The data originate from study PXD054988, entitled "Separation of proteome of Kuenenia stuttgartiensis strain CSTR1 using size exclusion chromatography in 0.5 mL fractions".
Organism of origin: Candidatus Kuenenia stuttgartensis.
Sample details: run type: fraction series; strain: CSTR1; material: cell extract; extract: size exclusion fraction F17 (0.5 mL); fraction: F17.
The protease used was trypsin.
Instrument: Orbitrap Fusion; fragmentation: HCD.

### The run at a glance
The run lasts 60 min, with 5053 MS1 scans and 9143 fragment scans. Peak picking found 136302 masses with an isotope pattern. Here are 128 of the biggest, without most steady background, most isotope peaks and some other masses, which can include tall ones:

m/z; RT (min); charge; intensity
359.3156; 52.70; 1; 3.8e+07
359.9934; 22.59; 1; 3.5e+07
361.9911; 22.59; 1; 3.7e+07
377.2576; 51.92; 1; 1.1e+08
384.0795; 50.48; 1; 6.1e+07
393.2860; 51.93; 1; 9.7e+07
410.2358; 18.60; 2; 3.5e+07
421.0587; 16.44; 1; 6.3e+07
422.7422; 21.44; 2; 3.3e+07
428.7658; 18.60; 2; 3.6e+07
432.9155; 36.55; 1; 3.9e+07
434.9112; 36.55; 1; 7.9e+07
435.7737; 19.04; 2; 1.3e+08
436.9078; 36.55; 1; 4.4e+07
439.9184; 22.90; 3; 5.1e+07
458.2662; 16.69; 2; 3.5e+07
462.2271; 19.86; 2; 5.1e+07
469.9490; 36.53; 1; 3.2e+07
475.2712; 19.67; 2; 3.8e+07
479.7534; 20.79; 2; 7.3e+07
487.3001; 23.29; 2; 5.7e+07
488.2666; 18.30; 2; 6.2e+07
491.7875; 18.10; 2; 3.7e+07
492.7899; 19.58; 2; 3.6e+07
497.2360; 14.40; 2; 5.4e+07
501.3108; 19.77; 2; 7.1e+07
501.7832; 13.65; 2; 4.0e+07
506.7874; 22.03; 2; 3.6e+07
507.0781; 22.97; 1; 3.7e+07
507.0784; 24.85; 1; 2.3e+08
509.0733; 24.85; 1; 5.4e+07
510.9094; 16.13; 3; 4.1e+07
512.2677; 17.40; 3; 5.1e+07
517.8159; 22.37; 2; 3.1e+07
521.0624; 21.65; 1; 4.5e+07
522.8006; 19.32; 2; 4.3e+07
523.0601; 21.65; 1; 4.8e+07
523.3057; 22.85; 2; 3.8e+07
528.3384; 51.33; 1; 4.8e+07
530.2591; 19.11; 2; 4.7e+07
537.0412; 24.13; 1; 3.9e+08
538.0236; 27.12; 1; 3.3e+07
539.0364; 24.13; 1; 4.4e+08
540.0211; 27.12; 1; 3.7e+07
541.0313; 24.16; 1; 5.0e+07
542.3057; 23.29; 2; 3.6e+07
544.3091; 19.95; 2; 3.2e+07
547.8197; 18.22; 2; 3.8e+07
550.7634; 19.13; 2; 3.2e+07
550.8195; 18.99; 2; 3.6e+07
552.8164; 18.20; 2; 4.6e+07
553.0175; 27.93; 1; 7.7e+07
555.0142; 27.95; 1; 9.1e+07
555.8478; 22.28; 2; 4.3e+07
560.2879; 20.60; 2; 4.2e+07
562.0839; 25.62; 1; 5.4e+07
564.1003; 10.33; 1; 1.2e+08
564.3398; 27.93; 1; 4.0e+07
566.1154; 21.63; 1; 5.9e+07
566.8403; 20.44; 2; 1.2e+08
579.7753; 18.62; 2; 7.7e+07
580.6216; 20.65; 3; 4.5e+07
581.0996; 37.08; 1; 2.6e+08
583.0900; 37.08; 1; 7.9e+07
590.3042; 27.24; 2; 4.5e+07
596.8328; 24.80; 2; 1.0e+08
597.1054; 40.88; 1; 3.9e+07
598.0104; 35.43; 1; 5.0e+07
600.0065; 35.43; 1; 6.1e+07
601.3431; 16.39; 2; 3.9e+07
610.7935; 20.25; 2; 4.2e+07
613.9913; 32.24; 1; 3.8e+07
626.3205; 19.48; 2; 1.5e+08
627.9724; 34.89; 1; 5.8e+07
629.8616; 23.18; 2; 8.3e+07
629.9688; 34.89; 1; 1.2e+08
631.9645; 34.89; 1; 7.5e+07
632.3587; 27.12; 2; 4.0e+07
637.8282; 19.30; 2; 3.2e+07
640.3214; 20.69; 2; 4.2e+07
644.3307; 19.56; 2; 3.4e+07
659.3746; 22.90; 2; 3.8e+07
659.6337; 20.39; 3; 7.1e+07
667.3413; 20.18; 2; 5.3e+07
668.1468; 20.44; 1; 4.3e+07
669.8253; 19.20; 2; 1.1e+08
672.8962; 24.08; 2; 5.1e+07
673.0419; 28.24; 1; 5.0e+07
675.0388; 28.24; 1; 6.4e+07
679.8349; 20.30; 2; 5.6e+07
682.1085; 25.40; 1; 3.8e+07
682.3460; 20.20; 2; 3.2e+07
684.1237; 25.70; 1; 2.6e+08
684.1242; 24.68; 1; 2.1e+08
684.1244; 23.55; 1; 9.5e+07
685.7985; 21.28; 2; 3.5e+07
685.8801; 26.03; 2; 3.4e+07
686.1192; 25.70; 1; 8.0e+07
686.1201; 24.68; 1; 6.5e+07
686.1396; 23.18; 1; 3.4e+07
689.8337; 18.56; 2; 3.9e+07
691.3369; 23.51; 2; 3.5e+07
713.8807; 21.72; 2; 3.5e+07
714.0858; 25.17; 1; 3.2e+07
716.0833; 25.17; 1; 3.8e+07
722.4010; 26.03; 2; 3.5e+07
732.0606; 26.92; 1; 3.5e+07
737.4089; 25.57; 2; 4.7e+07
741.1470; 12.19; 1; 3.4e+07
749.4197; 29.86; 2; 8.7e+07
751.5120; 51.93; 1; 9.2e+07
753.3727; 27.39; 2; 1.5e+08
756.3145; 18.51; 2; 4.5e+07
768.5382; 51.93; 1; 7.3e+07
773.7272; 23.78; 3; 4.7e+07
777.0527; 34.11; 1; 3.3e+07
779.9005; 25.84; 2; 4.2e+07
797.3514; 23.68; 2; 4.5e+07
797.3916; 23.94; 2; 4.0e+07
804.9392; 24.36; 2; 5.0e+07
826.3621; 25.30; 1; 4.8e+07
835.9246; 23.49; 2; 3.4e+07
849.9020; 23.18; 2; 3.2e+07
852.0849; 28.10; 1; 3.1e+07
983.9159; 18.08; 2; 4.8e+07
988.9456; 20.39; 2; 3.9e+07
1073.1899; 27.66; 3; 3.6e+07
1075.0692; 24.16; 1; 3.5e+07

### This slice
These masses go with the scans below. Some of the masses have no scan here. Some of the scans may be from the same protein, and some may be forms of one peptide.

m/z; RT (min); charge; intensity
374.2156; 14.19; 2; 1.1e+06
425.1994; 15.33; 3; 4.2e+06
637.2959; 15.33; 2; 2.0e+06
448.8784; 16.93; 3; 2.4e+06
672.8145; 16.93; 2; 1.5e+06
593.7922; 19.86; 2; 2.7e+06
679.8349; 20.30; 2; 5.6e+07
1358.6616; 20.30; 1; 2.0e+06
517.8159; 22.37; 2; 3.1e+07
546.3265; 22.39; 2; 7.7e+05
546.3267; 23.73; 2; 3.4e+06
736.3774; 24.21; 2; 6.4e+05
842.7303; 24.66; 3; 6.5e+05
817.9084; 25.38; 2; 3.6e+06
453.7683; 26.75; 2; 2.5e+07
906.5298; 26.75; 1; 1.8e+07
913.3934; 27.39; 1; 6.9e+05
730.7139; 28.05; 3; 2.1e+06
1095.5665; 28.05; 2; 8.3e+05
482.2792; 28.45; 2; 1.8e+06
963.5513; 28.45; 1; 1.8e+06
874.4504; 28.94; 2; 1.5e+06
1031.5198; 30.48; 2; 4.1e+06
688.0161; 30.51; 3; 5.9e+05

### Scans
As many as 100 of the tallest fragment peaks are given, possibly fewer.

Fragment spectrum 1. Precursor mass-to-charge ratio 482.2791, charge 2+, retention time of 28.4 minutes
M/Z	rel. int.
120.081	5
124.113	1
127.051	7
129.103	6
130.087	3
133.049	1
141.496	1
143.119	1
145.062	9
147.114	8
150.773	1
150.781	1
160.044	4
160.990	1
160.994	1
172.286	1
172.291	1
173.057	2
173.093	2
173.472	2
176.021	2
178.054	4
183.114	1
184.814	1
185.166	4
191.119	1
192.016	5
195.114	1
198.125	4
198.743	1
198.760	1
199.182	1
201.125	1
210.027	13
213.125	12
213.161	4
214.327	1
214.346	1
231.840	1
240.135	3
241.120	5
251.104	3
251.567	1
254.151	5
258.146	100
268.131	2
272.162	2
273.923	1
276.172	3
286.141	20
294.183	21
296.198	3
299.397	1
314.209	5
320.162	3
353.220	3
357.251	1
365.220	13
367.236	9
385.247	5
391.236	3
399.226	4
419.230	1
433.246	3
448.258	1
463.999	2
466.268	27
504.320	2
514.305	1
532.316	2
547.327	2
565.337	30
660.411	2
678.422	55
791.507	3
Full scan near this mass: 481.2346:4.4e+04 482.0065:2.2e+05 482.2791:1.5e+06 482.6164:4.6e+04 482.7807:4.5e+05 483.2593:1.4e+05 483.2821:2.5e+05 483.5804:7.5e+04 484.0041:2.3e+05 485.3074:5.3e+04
Sequence: [Carbamidomethyl]-DLLVTAFK (probable, 85%) or D[Carbamidomethyl]LLVTAFK (unlikely, 5%)
These differ only in where the modification sits.
Source protein: LL-diaminopimelate aminotransferase (dapC, Q1Q3U7, Kuenenia stuttgartiensis)
Fragment annotation, taking the likeliest candidate: {"120.081": "Imm-F", "129.103": "y1-18", "130.087": "y1-17", "145.062": "a1", "147.114": "y1", "173.057": "b1", "173.093": "internal-TA", "183.114": "internal-VT-18", "185.166": "internal-LV-28", "201.125": "internal-VT", "213.161": "internal-LV", "254.151": "internal-VTA-18", "258.146": "a2", "268.131": "b2-18", "272.162": "internal-VTA", "276.172": "y2-18", "286.141": "b2", "294.183": "y2", "296.198": "internal-LVT-18", "314.209": "internal-LVT", "320.162": "internal-TAF", "365.220": "y3", "385.247": "internal-LVTA", "399.226": "b3", "419.230": "internal-VTAF", "448.258": "y4-18", "466.268": "y4", "547.327": "y5-18", "565.337": "y5", "660.411": "y6-18", "678.422": "y6", "791.507": "y7"}

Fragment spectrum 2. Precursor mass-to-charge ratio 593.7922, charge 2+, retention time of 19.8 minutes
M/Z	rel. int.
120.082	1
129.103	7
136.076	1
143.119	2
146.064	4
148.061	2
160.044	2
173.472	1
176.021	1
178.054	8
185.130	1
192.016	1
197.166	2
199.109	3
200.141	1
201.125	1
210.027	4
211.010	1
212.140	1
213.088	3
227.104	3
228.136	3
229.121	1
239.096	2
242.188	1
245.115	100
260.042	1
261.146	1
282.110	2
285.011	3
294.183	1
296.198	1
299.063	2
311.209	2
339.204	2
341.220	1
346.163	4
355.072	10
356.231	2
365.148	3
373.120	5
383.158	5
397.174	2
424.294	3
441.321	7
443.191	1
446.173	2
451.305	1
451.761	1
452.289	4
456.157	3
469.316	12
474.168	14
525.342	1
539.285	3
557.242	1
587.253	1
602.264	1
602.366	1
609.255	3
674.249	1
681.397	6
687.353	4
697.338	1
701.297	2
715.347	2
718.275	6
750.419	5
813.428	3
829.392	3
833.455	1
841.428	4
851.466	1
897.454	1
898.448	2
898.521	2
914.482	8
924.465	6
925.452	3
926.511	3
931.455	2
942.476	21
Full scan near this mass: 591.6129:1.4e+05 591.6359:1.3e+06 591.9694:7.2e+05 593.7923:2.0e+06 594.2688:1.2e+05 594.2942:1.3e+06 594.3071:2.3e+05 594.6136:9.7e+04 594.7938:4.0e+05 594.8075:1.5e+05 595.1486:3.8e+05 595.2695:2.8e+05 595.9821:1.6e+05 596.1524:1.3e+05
Sequence: KINLPDC[Carbamidomethyl]TPE (confident, 99%)
Source protein: LL-diaminopimelate aminotransferase (dapC, Q1Q3U7, Kuenenia stuttgartiensis)
Fragment annotation: {"148.061": "y1", "199.109": "internal-TP", "200.141": "internal-IN-28", "213.088": "internal-PD", "227.104": "y2-18", "228.136": "internal-IN", "242.188": "b2", "245.115": "y2", "339.204": "b3-17", "341.220": "internal-INL", "346.163": "y3", "356.231": "b3", "373.120": "internal-PDC[Carbamidomethyl]", "441.321": "a4", "451.305": "b4-18", "452.289": "b4-17", "469.316": "b4", "474.168": "internal-PDC[Carbamidomethyl]T", "681.397": "b6", "718.275": "y6", "813.428": "a7", "841.428": "b7", "914.482": "a8", "924.465": "b8-18", "925.452": "b8-17", "942.476": "b8"}

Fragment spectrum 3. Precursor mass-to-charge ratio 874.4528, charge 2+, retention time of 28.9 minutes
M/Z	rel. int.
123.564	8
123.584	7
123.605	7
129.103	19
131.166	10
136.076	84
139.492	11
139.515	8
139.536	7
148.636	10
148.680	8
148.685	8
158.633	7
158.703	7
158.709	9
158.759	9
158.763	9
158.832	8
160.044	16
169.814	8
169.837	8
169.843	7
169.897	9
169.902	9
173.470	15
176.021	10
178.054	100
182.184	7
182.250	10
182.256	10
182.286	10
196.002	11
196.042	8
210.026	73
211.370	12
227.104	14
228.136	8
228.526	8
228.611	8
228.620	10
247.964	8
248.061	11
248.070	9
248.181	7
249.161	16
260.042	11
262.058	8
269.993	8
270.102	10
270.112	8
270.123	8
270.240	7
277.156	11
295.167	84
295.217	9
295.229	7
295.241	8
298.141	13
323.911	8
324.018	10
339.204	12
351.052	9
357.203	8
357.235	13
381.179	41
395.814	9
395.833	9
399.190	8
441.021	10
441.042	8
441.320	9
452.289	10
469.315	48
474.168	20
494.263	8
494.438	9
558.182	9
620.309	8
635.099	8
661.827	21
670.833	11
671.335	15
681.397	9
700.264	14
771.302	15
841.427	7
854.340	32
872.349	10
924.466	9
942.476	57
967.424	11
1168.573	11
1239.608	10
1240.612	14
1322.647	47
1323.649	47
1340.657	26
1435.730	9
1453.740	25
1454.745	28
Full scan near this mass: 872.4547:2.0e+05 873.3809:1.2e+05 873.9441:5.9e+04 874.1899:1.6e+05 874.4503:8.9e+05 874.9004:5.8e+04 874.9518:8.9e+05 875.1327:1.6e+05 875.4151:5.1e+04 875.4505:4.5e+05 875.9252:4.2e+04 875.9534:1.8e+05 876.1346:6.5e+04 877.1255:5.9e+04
Compared with scan 2, the neutral mass is about 561.32 Da heavier. Shared peaks include scan 2's b4, b6, b7 and b8.
Sequence: KINLPDC[Carbamidomethyl]TPEATIYL (confident, 99%)
Source protein: LL-diaminopimelate aminotransferase (dapC, Q1Q3U7, Kuenenia stuttgartiensis)
Fragment annotation: {"136.076": "Imm-Y", "277.156": "y2-18", "295.167": "y2", "298.141": "internal-PEA", "339.204": "b3-17", "399.190": "internal-TPEA", "441.320": "a4", "452.289": "b4-17", "469.315": "b4", "474.168": "internal-PDC[Carbamidomethyl]T", "620.309": "b11(2+)", "661.827": "b12-18(2+)", "670.833": "b12(2+)", "671.335": "b12(2+) M+1", "681.397": "b6", "700.264": "internal-PDC[Carbamidomethyl]TPE", "841.427": "b7", "924.466": "b8-18", "942.476": "b8", "1168.573": "b10", "1239.608": "b11", "1240.612": "b11 M+1", "1322.647": "b12-18", "1323.649": "b12-18 M+1", "1340.657": "b12", "1435.730": "b13-18", "1453.740": "b13", "1454.745": "b13 M+1"}

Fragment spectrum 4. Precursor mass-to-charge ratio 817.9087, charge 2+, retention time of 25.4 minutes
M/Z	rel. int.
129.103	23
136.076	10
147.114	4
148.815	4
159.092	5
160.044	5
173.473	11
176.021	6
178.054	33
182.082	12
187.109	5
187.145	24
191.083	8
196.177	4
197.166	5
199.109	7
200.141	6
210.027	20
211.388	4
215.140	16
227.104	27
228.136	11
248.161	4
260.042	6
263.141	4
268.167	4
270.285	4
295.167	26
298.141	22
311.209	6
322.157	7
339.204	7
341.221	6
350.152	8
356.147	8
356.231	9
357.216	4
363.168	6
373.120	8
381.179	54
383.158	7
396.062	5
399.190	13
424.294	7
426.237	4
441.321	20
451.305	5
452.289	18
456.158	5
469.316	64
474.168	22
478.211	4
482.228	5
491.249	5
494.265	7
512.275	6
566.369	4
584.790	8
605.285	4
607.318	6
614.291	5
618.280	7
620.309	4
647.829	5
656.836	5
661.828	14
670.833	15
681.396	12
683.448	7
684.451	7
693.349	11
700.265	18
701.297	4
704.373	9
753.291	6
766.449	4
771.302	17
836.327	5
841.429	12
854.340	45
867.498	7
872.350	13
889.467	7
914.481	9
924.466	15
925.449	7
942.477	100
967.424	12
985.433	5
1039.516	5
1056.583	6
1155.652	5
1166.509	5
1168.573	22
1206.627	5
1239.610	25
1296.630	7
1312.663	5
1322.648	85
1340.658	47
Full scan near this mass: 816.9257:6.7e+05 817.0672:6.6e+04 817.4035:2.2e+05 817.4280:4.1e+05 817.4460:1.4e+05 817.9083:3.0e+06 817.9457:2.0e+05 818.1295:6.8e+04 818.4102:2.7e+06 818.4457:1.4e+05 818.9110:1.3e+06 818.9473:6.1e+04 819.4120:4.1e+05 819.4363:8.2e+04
Relative to scan 3, the neutral mass is about 113.09 Da lighter. The peaks in common include scan 3's b6, b7, b8, b10, b11, b11(2+), b12 and b12(2+). Moved by the same mass: scan 3's y2 to 182.082 (y1 here).
Sequence: KINLPDC[Carbamidomethyl]TPEATIY (confident, 99%)
Source protein: LL-diaminopimelate aminotransferase (dapC, Q1Q3U7, Kuenenia stuttgartiensis)
Fragment annotation: {"136.076": "Imm-Y", "182.082": "y1", "187.145": "internal-TI-28", "199.109": "internal-TP", "200.141": "internal-IN-28", "215.140": "internal-TI", "227.104": "internal-PE", "228.136": "internal-IN", "295.167": "y2", "298.141": "internal-PEA", "339.204": "b3-17", "341.221": "internal-INL", "356.231": "b3", "373.120": "internal-PDC[Carbamidomethyl]", "399.190": "internal-TPEA", "441.321": "a4", "451.305": "b4-18", "452.289": "b4-17", "469.316": "b4", "474.168": "internal-PDC[Carbamidomethyl]T", "512.275": "internal-PEATI", "566.369": "b5", "584.790": "b10(2+)", "620.309": "b11(2+)", "661.828": "b12-18(2+)", "670.833": "b12(2+)", "681.396": "b6", "693.349": "y6", "700.265": "internal-PDC[Carbamidomethyl]TPE", "841.429": "b7", "914.481": "a8", "924.466": "b8-18", "925.449": "b8-17", "942.477": "b8", "1166.509": "y10", "1168.573": "b10", "1239.610": "b11", "1312.663": "a12", "1322.648": "b12-18", "1340.658": "b12"}

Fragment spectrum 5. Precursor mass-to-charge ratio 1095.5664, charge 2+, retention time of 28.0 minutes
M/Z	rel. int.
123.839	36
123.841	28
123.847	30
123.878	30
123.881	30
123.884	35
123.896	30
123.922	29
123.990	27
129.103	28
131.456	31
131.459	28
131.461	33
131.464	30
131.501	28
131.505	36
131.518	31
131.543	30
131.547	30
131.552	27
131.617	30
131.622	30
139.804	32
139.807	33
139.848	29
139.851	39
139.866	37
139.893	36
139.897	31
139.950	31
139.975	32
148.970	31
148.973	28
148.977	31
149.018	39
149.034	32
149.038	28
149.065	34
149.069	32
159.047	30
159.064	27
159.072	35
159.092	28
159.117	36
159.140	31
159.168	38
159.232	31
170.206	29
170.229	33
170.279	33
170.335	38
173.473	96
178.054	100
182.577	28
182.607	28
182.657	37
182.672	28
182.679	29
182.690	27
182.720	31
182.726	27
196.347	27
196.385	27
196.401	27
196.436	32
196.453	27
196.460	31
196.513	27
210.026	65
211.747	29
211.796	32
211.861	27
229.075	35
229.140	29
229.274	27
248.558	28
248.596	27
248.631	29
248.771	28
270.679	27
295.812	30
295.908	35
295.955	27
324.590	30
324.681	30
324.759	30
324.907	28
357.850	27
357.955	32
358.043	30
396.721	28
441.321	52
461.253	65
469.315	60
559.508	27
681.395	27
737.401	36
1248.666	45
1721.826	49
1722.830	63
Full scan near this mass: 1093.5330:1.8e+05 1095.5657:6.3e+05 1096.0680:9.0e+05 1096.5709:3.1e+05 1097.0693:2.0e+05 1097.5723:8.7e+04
Against scan 3, the neutral mass is about 442.23 Da heavier. Recurring here: scan 3's b4 and b6. Shifted by that mass: scan 3's y2 to 737.401 (y5 here).
Sequence: KINLPDC[Carbamidomethyl]TPEATIYLWQK (probable, 90%)
Source protein: LL-diaminopimelate aminotransferase (dapC, Q1Q3U7, Kuenenia stuttgartiensis)
Fragment annotation: {"129.103": "y1-18", "159.092": "Imm-W", "441.321": "a4", "461.253": "y3", "469.315": "b4", "681.395": "b6", "737.401": "y5", "1248.666": "y10", "1721.826": "y14", "1722.830": "y14 M+1"}

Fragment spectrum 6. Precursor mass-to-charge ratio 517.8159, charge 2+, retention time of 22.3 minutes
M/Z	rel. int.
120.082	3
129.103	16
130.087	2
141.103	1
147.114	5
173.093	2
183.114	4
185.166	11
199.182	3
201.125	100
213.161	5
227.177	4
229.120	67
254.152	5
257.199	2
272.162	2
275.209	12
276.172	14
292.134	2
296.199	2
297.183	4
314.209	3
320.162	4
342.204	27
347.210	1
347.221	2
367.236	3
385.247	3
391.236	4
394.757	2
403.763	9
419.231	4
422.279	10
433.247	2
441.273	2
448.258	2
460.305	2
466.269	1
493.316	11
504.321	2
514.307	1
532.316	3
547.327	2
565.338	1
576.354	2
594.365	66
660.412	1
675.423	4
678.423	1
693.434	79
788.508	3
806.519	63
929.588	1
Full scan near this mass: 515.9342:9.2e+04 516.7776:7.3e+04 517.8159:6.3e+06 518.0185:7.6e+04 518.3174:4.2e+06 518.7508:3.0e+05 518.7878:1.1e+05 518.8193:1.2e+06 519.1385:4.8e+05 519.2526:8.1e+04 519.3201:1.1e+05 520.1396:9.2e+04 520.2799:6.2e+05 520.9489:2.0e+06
Sequence: DLLVTAFKK (confident, 99%)
Source protein: LL-diaminopimelate aminotransferase (dapC, Q1Q3U7, Kuenenia stuttgartiensis)
Fragment annotation: {"120.082": "Imm-F", "129.103": "y1-18", "130.087": "y1-17", "147.114": "y1", "173.093": "internal-TA", "185.166": "internal-LV-28", "199.182": "internal-LL-28", "201.125": "a2", "213.161": "internal-LV", "227.177": "internal-LL", "229.120": "b2", "254.152": "internal-VTA-18", "257.199": "y2-18", "272.162": "internal-VTA", "275.209": "y2", "276.172": "internal-FK", "314.209": "a3", "320.162": "internal-TAF", "342.204": "b3", "347.210": "internal-AFK", "347.221": "y6(2+)", "385.247": "internal-LVTA", "394.757": "y7-18(2+)", "403.763": "y7(2+)", "419.231": "internal-VTAF", "422.279": "y3", "441.273": "b4", "448.258": "internal-TAFK", "460.305": "y8(2+)", "493.316": "y4", "576.354": "y5-18", "594.365": "y5", "675.423": "y6-18", "693.434": "y6", "788.508": "y7-18", "806.519": "y7"}

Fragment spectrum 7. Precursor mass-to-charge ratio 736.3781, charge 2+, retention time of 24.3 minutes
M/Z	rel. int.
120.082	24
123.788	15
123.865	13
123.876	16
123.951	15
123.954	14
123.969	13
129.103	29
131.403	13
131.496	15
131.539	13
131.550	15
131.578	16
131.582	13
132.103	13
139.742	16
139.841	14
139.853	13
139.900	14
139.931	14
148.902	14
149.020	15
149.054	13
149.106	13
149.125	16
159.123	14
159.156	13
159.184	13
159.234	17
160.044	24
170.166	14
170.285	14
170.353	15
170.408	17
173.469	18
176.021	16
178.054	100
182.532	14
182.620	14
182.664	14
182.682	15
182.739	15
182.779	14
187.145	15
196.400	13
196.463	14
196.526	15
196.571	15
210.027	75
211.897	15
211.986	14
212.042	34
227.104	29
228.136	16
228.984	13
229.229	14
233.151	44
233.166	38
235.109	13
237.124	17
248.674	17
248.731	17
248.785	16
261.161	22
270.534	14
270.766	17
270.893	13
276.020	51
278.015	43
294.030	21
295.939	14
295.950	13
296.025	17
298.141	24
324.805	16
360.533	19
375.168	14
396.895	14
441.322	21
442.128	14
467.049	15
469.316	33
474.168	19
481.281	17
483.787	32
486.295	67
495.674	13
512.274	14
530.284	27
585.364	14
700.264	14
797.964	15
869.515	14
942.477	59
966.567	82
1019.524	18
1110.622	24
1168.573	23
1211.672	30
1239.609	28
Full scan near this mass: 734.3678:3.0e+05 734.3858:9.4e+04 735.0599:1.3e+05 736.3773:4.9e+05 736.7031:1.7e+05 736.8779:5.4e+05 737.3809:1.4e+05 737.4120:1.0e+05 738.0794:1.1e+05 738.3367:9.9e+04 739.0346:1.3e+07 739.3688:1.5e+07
Compared with scan 4, the neutral mass is about 163.06 Da lighter. Shared peaks include scan 4's b4, b8, b10 and b11. Shifted by that mass: that scan's y2 to 132.103 (y1 here), y6 to 530.284 (y5 here).
Sequence: KINLPDC[Carbamidomethyl]TPEATI (possible, 60%)
Source protein: LL-diaminopimelate aminotransferase (dapC, Q1Q3U7, Kuenenia stuttgartiensis), if the peptide is right
Fragment annotation: {"132.103": "y1", "233.151": "y2", "441.322": "a4", "469.316": "b4", "512.274": "y5-18", "530.284": "y5", "942.477": "b8", "1168.573": "b10", "1239.609": "b11"}

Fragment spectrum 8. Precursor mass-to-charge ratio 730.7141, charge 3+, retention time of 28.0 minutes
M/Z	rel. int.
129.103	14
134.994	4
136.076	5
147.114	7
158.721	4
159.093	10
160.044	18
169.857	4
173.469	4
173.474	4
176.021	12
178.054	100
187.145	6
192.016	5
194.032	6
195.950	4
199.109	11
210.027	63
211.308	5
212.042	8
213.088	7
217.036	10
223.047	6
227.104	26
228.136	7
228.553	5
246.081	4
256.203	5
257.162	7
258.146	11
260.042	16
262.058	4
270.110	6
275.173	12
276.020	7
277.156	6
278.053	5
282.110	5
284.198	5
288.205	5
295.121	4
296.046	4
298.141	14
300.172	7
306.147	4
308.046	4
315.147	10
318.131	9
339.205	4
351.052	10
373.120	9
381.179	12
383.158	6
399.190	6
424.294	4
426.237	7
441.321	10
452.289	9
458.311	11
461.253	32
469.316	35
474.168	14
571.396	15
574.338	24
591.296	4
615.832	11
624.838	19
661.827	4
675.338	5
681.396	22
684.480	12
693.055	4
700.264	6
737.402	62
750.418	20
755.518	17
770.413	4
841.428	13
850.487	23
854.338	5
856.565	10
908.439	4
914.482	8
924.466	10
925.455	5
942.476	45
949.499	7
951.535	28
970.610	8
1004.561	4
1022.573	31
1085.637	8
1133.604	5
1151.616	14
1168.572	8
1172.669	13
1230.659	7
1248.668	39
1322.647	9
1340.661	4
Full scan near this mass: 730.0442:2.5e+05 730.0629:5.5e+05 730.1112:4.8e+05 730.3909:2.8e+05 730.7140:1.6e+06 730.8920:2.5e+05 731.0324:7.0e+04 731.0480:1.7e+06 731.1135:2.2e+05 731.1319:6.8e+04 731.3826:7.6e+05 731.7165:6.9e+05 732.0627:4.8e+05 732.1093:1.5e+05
Same neutral mass as scan 5, at another charge and at about the same time. The peaks in common include scan 5's b4, b6, y3, y5 and y10.
Sequence: KINLPDC[Carbamidomethyl]TPEATIYLWQK (confident, 99%)
Source protein: LL-diaminopimelate aminotransferase (dapC, Q1Q3U7, Kuenenia stuttgartiensis)
Fragment annotation: {"129.103": "y1-18", "136.076": "Imm-Y", "147.114": "y1", "159.093": "Imm-W", "199.109": "internal-TP", "213.088": "internal-PD", "227.104": "internal-PE", "228.136": "internal-IN", "257.162": "y2-18", "258.146": "y2-17", "275.173": "y2", "277.156": "internal-IY", "298.141": "internal-PEA", "300.172": "internal-LW", "315.147": "internal-WQ", "339.205": "b3-17", "373.120": "internal-PDC[Carbamidomethyl]", "399.190": "internal-TPEA", "441.321": "a4", "452.289": "b4-17", "461.253": "y3", "469.316": "b4", "474.168": "internal-PDC[Carbamidomethyl]T", "574.338": "y4", "591.296": "internal-YLWQ", "615.832": "y10-18(2+)", "624.838": "y10(2+)", "661.827": "b12-18(2+)", "675.338": "internal-PEATIY", "681.396": "b6", "700.264": "internal-PDC[Carbamidomethyl]TPE", "737.402": "y5", "841.428": "b7", "850.487": "y6", "914.482": "a8", "924.466": "b8-18", "925.455": "b8-17", "942.476": "b8", "951.535": "y7", "1004.561": "y8-18", "1022.573": "y8", "1133.604": "y9-18", "1151.616": "y9", "1168.572": "b10", "1230.659": "y10-18", "1248.668": "y10", "1322.647": "b12-18", "1340.661": "b12"}

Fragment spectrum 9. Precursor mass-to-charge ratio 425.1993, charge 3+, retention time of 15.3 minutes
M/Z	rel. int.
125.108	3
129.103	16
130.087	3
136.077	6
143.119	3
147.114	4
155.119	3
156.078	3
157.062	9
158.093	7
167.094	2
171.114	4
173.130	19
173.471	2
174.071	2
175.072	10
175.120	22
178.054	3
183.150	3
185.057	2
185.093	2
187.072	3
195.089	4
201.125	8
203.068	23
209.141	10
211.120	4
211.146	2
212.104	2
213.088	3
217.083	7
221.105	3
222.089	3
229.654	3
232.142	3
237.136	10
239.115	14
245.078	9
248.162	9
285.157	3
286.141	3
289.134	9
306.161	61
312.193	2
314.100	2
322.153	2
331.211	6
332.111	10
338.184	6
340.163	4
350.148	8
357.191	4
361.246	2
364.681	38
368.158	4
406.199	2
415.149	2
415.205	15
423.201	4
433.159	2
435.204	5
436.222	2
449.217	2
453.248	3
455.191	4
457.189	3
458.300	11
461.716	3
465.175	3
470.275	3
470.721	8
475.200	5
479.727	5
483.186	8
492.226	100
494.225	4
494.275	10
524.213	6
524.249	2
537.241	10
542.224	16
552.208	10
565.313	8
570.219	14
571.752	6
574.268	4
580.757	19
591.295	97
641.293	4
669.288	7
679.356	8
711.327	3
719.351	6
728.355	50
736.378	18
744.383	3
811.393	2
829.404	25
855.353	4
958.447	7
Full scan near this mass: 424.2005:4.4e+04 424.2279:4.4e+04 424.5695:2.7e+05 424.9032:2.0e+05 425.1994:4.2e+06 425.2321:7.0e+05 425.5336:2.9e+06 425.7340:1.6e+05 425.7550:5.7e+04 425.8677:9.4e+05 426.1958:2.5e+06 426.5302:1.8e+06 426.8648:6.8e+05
Sequence: LSDETHVGEMR (confident, 99%)
Source protein: LL-diaminopimelate aminotransferase (dapC, Q1Q3U7, Kuenenia stuttgartiensis)
Fragment annotation: {"158.093": "y1-17", "173.130": "a2", "175.072": "internal-SD-28", "175.120": "y1", "185.057": "internal-SD-18", "187.072": "internal-GE", "201.125": "b2", "203.068": "internal-SD", "209.141": "internal-HV-28", "211.120": "internal-TH-28", "217.083": "internal-DE-28", "221.105": "internal-TH-18", "237.136": "internal-HV", "239.115": "internal-TH", "245.078": "internal-DE", "286.141": "internal-VGE", "289.134": "y2-17", "306.161": "y2", "314.100": "internal-SDE-18", "332.111": "internal-SDE", "338.184": "internal-THV", "350.148": "internal-ETH-18", "364.681": "y6(2+)", "368.158": "internal-ETH", "406.199": "y7-18(2+)", "415.205": "y7(2+)", "423.201": "internal-HVGE", "433.159": "internal-SDET", "435.204": "y3", "470.721": "y8-18(2+)", "475.200": "y4-17", "479.727": "y8(2+)", "483.186": "internal-DETH", "492.226": "y4", "537.241": "y9(2+)", "571.752": "y10-18(2+)", "574.268": "y5-17", "580.757": "y10(2+)", "591.295": "y5", "711.327": "y6-17", "728.355": "y6", "811.393": "y7-18", "829.404": "y7", "958.447": "y8"}

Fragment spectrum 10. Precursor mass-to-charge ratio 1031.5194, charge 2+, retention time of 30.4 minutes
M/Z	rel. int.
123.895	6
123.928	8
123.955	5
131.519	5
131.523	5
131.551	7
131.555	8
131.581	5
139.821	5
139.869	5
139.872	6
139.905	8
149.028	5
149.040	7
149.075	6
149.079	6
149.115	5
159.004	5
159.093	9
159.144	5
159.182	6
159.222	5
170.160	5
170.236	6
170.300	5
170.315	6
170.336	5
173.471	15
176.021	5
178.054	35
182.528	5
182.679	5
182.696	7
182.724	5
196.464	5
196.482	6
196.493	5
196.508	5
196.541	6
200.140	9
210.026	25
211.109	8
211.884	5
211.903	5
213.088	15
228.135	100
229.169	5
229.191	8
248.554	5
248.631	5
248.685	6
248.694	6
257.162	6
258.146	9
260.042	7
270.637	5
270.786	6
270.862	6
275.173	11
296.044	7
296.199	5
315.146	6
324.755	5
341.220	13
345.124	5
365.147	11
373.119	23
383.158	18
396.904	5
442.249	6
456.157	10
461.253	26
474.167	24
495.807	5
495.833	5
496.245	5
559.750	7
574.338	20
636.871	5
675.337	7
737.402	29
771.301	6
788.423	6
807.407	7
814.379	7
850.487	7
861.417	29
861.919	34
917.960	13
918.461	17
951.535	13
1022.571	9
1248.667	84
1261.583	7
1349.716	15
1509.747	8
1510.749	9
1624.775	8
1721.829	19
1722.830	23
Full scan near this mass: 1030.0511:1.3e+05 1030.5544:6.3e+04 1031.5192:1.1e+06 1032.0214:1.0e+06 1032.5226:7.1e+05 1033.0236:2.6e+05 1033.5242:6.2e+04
Against scan 5, the neutral mass is about 128.09 Da lighter. Shared peaks include that scan's y3, y5, y10 and y14. Moved by the same mass: scan 5's b4 to 341.220 (b3 here).
Sequence: INLPDC[Carbamidomethyl]TPEATIYLWQK (confident, 99%)
Source protein: LL-diaminopimelate aminotransferase (dapC, Q1Q3U7, Kuenenia stuttgartiensis)
Fragment annotation: {"159.093": "Imm-W", "200.140": "a2", "211.109": "b2-17", "213.088": "internal-PD", "228.135": "b2", "257.162": "y2-18", "258.146": "y2-17", "275.173": "y2", "315.146": "internal-WQ", "341.220": "b3", "373.119": "internal-PDC[Carbamidomethyl]", "461.253": "y3", "474.167": "internal-PDC[Carbamidomethyl]T", "574.338": "y4", "675.337": "internal-PEATIY", "737.402": "y5", "814.379": "b7", "850.487": "y6", "861.417": "y14(2+)", "861.919": "y14(2+) M+1", "917.960": "y15(2+)", "918.461": "y15(2+) M+1", "951.535": "y7", "1022.571": "y8", "1248.667": "y10", "1349.716": "y11", "1509.747": "y12", "1510.749": "y12 M+1", "1624.775": "y13", "1721.829": "y14", "1722.830": "y14 M+1"}

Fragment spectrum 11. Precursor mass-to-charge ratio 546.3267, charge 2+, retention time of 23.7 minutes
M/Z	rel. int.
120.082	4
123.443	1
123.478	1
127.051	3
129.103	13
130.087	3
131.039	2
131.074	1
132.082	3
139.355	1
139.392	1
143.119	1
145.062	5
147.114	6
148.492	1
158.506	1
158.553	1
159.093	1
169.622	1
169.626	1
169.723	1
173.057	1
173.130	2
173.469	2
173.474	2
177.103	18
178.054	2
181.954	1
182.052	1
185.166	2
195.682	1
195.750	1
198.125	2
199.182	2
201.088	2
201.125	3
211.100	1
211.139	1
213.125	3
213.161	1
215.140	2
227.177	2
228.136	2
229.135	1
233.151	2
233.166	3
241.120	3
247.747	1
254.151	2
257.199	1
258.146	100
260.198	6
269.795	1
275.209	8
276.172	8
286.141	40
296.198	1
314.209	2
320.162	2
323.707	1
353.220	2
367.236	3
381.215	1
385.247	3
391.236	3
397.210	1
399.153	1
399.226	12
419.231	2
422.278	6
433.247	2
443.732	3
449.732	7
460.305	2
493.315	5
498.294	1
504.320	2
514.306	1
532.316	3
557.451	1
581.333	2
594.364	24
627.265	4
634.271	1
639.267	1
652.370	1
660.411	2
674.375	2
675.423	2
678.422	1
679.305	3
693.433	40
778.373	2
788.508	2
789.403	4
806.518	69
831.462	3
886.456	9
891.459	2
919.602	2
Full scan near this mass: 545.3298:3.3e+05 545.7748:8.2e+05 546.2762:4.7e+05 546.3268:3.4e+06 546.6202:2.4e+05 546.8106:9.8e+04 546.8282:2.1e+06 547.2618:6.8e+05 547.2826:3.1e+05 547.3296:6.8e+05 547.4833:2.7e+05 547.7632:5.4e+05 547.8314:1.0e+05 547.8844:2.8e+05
Against scan 6, this peptide measures about 57.02 Da heavier. Recurring here: that scan's y1, y2, y3, y4, y5, y6, y7 and y8(2+). Moved by the same mass: that scan's b2 to 286.141, b3 to 399.226, b4 to 498.294.
Sequence: [Carbamidomethyl]-DLLVTAFKK (likely, 80%) or D[Carbamidomethyl]LLVTAFKK (unlikely, 10%)
These differ only in where the modification sits.
Source protein: LL-diaminopimelate aminotransferase (dapC, Q1Q3U7, Kuenenia stuttgartiensis)
Fragment annotation, taking the likeliest candidate: {"120.082": "Imm-F", "129.103": "y1-18", "130.087": "y1-17", "145.062": "a1", "147.114": "y1", "173.057": "b1", "173.130": "internal-VT-28", "185.166": "internal-LV-28", "199.182": "internal-LL-28", "201.125": "internal-VT", "213.161": "internal-LV", "227.177": "internal-LL", "257.199": "y2-18", "258.146": "a2", "275.209": "y2", "276.172": "internal-FK", "286.141": "b2", "296.198": "internal-LVT-18", "314.209": "internal-LVT", "320.162": "internal-TAF", "381.215": "b3-18", "385.247": "internal-LVTA", "399.226": "b3", "419.231": "internal-VTAF", "422.278": "y3", "460.305": "y8(2+)", "493.315": "y4", "498.294": "b4", "581.333": "b5-18", "594.364": "y5", "652.370": "b6-18", "675.423": "y6-18", "693.433": "y6", "788.508": "y7-18", "806.518": "y7", "919.602": "y8"}

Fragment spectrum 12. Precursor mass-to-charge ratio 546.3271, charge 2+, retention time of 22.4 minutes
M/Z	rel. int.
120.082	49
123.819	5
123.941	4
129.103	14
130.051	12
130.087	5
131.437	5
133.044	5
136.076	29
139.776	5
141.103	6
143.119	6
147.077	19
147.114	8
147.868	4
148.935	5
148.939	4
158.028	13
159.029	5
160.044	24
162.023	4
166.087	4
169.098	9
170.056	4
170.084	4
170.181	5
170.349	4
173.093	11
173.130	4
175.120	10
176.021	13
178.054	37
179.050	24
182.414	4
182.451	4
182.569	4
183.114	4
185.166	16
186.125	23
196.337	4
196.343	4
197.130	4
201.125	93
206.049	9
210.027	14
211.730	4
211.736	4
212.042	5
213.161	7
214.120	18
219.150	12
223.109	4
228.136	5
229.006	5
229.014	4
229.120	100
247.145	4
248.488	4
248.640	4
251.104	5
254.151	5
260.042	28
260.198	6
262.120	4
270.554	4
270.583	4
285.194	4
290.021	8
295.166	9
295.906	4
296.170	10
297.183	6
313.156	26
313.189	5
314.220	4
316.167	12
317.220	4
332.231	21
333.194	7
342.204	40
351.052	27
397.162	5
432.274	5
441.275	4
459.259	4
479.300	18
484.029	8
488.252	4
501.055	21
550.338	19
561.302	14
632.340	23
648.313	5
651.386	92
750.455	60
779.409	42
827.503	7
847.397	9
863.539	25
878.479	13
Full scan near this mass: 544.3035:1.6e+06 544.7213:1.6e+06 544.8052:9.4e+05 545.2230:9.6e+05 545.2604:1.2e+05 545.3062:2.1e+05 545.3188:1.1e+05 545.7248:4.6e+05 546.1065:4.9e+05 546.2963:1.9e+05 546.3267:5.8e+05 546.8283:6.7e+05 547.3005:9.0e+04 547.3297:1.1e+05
Compared with scan 6, the neutral mass is about 57.02 Da heavier. The peaks in common include scan 6's b2, b3, b4 and y1. Shifted by that mass: that scan's y2 to 332.231, y3 to 479.300, y4 to 550.338, y5 to 651.386, y6 to 750.455.
Sequence: DLLVTAFK[Carbamidomethyl]K (probable, 90%)
Source protein: LL-diaminopimelate aminotransferase (dapC, Q1Q3U7, Kuenenia stuttgartiensis)
Fragment annotation: {"120.082": "Imm-F", "129.103": "y1-18", "130.087": "y1-17", "147.114": "y1", "173.093": "internal-TA", "185.166": "internal-LV-28", "201.125": "a2", "213.161": "internal-LV", "229.120": "b2", "314.220": "y2-18", "332.231": "y2", "333.194": "internal-FK[Carbamidomethyl]", "342.204": "b3", "432.274": "y7(2+)", "441.275": "b4", "479.300": "y3", "550.338": "y4", "651.386": "y5", "750.455": "y6", "863.539": "y7"}

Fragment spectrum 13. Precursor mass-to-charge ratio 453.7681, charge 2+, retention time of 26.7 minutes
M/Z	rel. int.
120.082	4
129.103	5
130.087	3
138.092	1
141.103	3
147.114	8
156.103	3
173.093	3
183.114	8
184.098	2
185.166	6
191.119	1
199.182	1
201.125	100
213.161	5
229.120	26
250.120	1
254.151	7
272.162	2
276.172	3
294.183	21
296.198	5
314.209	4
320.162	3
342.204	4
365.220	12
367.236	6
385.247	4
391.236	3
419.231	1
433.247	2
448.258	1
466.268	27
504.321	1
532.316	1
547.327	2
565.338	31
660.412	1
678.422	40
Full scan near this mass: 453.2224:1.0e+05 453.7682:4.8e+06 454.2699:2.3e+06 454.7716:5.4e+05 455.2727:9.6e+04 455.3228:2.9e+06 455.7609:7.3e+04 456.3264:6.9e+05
Compared with scan 1, the neutral mass is about 57.02 Da lighter. Recurring here: that scan's y1, y2, y3, y4, y5 and y6. Shifted by that mass: scan 1's b2 to 229.120, b3 to 342.204.
Sequence: DLLVTAFK (confident, 99%)
Source protein: LL-diaminopimelate aminotransferase (dapC, Q1Q3U7, Kuenenia stuttgartiensis)
Fragment annotation: {"120.082": "Imm-F", "129.103": "y1-18", "130.087": "y1-17", "147.114": "y1", "173.093": "internal-TA", "185.166": "internal-LV-28", "201.125": "a2", "213.161": "internal-LV", "229.120": "b2", "254.151": "internal-VTA-18", "272.162": "internal-VTA", "276.172": "y2-18", "294.183": "y2", "314.209": "a3", "320.162": "internal-TAF", "342.204": "b3", "365.220": "y3", "385.247": "internal-LVTA", "419.231": "internal-VTAF", "448.258": "y4-18", "466.268": "y4", "547.327": "y5-18", "565.338": "y5", "660.412": "y6-18", "678.422": "y6"}

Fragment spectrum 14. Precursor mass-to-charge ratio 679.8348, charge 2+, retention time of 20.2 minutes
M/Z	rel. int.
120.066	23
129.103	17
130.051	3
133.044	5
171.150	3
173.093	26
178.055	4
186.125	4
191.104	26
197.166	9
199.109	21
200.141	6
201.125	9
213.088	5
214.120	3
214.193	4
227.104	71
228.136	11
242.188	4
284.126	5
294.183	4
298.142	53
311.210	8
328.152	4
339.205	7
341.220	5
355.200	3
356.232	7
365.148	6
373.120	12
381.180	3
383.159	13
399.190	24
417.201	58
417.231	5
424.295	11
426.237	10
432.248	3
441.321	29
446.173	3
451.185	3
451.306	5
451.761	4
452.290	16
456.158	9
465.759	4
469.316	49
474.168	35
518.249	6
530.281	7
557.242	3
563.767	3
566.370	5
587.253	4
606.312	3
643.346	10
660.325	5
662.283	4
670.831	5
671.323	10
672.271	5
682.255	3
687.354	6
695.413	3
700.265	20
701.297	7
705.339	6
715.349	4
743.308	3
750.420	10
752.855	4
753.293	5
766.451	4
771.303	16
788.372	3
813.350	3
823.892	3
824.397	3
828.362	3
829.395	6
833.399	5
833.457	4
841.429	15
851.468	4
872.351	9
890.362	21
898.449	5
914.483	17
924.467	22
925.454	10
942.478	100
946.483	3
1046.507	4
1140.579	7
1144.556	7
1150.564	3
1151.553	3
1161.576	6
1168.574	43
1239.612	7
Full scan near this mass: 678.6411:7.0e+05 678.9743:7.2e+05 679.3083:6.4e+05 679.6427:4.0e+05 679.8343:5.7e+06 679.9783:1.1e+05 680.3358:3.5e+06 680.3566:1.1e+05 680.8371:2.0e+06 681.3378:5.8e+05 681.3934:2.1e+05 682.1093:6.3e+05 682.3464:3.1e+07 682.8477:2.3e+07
Against scan 2, the neutral mass is about 172.09 Da heavier. Recurring here: that scan's b2, b3, b4, b7 and b8. Moved by the same mass: that scan's y2 to 417.201 (y4 here), y3 to 518.249 (y5 here), y6 to 890.362 (y8 here).
Sequence: KINLPDC[Carbamidomethyl]TPEAT (confident, 99%)
Source protein: LL-diaminopimelate aminotransferase (dapC, Q1Q3U7, Kuenenia stuttgartiensis)
Fragment annotation: {"120.066": "y1", "133.044": "Imm-C(cam)", "173.093": "y2-18", "191.104": "y2", "199.109": "internal-TP", "200.141": "internal-IN-28", "213.088": "internal-PD", "214.193": "a2", "227.104": "internal-PE", "228.136": "internal-IN", "242.188": "b2", "298.142": "internal-PEA", "328.152": "internal-TPE", "339.205": "b3-17", "341.220": "internal-INL", "356.232": "b3", "373.120": "internal-PDC[Carbamidomethyl]", "399.190": "y4-18", "417.201": "y4", "441.321": "a4", "451.306": "b4-18", "452.290": "b4-17", "469.316": "b4", "474.168": "internal-PDC[Carbamidomethyl]T", "518.249": "y5", "566.370": "b5", "670.831": "precursor-18(2+)", "671.323": "precursor-17(2+)", "700.265": "internal-PDC[Carbamidomethyl]TPE", "824.397": "b7-17", "841.429": "b7", "872.351": "y8-18", "890.362": "y8", "914.483": "a8", "924.467": "b8-18", "925.454": "b8-17", "942.478": "b8", "1140.579": "a10", "1150.564": "b10-18", "1151.553": "b10-17", "1168.574": "b10", "1239.612": "b11"}

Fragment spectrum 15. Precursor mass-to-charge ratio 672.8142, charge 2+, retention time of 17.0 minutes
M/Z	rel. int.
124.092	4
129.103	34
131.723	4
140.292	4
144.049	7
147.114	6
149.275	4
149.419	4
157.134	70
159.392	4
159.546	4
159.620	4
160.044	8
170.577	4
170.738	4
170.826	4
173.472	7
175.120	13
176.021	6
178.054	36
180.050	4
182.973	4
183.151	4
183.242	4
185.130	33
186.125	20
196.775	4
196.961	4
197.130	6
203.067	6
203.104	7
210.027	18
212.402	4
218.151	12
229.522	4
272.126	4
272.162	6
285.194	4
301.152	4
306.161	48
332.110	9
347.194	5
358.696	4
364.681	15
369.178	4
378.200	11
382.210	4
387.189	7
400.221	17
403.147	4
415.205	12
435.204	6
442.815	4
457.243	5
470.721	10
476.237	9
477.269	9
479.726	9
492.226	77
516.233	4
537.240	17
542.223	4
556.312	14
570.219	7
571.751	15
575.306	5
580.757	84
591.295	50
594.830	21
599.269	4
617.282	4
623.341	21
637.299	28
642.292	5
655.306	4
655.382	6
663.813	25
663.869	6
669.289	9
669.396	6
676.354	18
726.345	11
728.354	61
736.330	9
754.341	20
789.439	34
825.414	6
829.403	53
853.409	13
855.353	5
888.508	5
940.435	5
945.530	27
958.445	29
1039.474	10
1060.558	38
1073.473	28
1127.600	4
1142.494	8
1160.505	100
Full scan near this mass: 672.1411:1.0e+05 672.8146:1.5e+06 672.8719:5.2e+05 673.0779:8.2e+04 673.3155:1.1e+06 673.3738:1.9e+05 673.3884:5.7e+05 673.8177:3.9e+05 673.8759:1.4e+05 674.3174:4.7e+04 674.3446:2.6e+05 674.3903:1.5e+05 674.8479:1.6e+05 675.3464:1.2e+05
Relative to scan 9, the neutral mass is about 71.04 Da heavier. Shared peaks include that scan's y6, y6(2+), y7, y7(2+), y8, y8(2+), y9(2+) and y10(2+). Moved by the same mass: scan 9's b2 to 272.162 (b3 here).
Sequence: ALSDETHVGEMR (confident, 99%)
Source protein: LL-diaminopimelate aminotransferase (dapC, Q1Q3U7, Kuenenia stuttgartiensis)
Fragment annotation: {"157.134": "a2", "175.120": "y1", "185.130": "b2", "203.067": "internal-SD", "272.162": "b3", "306.161": "y2", "332.110": "internal-SDE", "364.681": "y6(2+)", "369.178": "b4-18", "387.189": "b4", "415.205": "y7(2+)", "435.204": "y3", "470.721": "y8-18(2+)", "479.726": "y8(2+)", "492.226": "y4", "516.233": "b5", "537.240": "y9(2+)", "571.751": "y10-18(2+)", "580.757": "y10(2+)", "591.295": "y5", "599.269": "b6-18", "617.282": "b6", "637.299": "y11(2+)", "663.813": "precursor-18(2+)", "726.345": "a7", "728.354": "y6", "736.330": "b7-18", "754.341": "b7", "825.414": "a8", "829.403": "y7", "853.409": "b8", "940.435": "y8-18", "958.445": "y8", "1039.474": "b10", "1073.473": "y9", "1142.494": "y10-18", "1160.505": "y10"}

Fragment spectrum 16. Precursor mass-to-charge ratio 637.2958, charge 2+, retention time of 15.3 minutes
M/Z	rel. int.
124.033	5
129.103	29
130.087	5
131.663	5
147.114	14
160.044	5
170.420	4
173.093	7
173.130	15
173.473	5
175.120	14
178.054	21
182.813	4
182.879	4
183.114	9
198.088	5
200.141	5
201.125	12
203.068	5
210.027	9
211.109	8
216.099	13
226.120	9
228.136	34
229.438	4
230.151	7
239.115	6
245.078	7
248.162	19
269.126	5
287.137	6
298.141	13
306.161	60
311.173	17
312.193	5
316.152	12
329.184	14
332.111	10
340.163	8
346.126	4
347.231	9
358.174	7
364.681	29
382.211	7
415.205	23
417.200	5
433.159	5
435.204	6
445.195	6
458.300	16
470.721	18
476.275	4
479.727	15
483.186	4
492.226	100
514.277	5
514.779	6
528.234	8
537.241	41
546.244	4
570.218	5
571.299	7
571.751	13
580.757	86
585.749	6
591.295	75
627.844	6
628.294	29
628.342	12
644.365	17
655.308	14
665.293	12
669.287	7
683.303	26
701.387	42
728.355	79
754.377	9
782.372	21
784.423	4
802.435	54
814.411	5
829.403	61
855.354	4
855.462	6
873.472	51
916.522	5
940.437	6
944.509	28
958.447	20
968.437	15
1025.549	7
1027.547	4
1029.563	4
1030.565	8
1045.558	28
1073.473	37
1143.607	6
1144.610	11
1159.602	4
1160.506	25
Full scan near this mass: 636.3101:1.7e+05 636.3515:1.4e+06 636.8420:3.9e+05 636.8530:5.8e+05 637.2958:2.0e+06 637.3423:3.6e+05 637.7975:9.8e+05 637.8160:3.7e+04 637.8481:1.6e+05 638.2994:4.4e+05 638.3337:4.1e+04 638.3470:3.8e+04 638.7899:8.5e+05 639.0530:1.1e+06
Same neutral mass as scan 9, at another charge and at about the same time. Recurring here: scan 9's y6, y6(2+), y7, y7(2+), y8, y8(2+), y9(2+) and y10(2+).
Sequence: LSDETHVGEMR (confident, 99%)
Source protein: LL-diaminopimelate aminotransferase (dapC, Q1Q3U7, Kuenenia stuttgartiensis)
Fragment annotation: {"173.130": "a2", "175.120": "y1", "183.114": "b2-18", "201.125": "b2", "203.068": "internal-SD", "239.115": "internal-TH", "245.078": "internal-DE", "298.141": "b3-18", "306.161": "y2", "316.152": "b3", "332.111": "internal-SDE", "346.126": "internal-DET", "364.681": "y6(2+)", "415.205": "y7(2+)", "417.200": "a4", "433.159": "internal-SDET", "435.204": "y3", "445.195": "b4", "470.721": "y8-18(2+)", "479.727": "y8(2+)", "483.186": "internal-DETH", "492.226": "y4", "528.234": "b5-18", "537.241": "y9(2+)", "546.244": "b5", "571.751": "y10-18(2+)", "580.757": "y10(2+)", "591.295": "y5", "628.294": "precursor-18(2+)", "655.308": "a6", "665.293": "b6-18", "683.303": "b6", "728.355": "y6", "754.377": "a7", "782.372": "b7", "829.403": "y7", "940.437": "y8-18", "958.447": "y8", "968.437": "b9", "1073.473": "y9", "1160.506": "y10"}

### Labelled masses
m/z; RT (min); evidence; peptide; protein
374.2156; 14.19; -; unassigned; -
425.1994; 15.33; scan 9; LSDETHVGEMR; dapC
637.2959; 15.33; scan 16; LSDETHVGEMR; dapC
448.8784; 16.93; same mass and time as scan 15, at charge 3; ALSDETHVGEMR; dapC
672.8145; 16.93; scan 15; ALSDETHVGEMR; dapC
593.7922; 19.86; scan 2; KINLPDC[Carbamidomethyl]TPE; dapC
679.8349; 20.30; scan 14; KINLPDC[Carbamidomethyl]TPEAT; dapC
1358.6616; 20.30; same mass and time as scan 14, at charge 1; KINLPDC[Carbamidomethyl]TPEAT; dapC
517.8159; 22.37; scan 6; DLLVTAFKK; dapC
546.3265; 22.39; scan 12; DLLVTAFK[Carbamidomethyl]K; dapC
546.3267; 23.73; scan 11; [Carbamidomethyl]-DLLVTAFKK (site uncertain); dapC
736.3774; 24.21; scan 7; KINLPDC[Carbamidomethyl]TPEATI (uncertain); dapC, if the peptide is right
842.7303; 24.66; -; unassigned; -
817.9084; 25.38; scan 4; KINLPDC[Carbamidomethyl]TPEATIY; dapC
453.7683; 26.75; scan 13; DLLVTAFK; dapC
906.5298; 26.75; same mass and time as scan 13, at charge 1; DLLVTAFK; dapC
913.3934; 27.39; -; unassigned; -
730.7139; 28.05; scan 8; KINLPDC[Carbamidomethyl]TPEATIYLWQK; dapC
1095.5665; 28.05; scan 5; KINLPDC[Carbamidomethyl]TPEATIYLWQK; dapC
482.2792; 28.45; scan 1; [Carbamidomethyl]-DLLVTAFK (site uncertain); dapC
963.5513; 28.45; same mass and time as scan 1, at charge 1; [Carbamidomethyl]-DLLVTAFK (site uncertain); dapC
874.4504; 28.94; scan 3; KINLPDC[Carbamidomethyl]TPEATIYL; dapC
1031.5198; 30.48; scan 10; INLPDC[Carbamidomethyl]TPEATIYLWQK; dapC
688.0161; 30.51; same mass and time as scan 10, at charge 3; INLPDC[Carbamidomethyl]TPEATIYLWQK; dapC

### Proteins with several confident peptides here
- Scans 1, 2, 3, 4, 5, 6, 8, 9, 10, 11, 12, 13, 14, 15 and 16: 10 peptides of LL-diaminopimelate aminotransferase (dapC, Q1Q3U7, Kuenenia stuttgartiensis). These scans cover residues 281-292 and 300-325 of its 395 residues. Scan 7 may belong here too.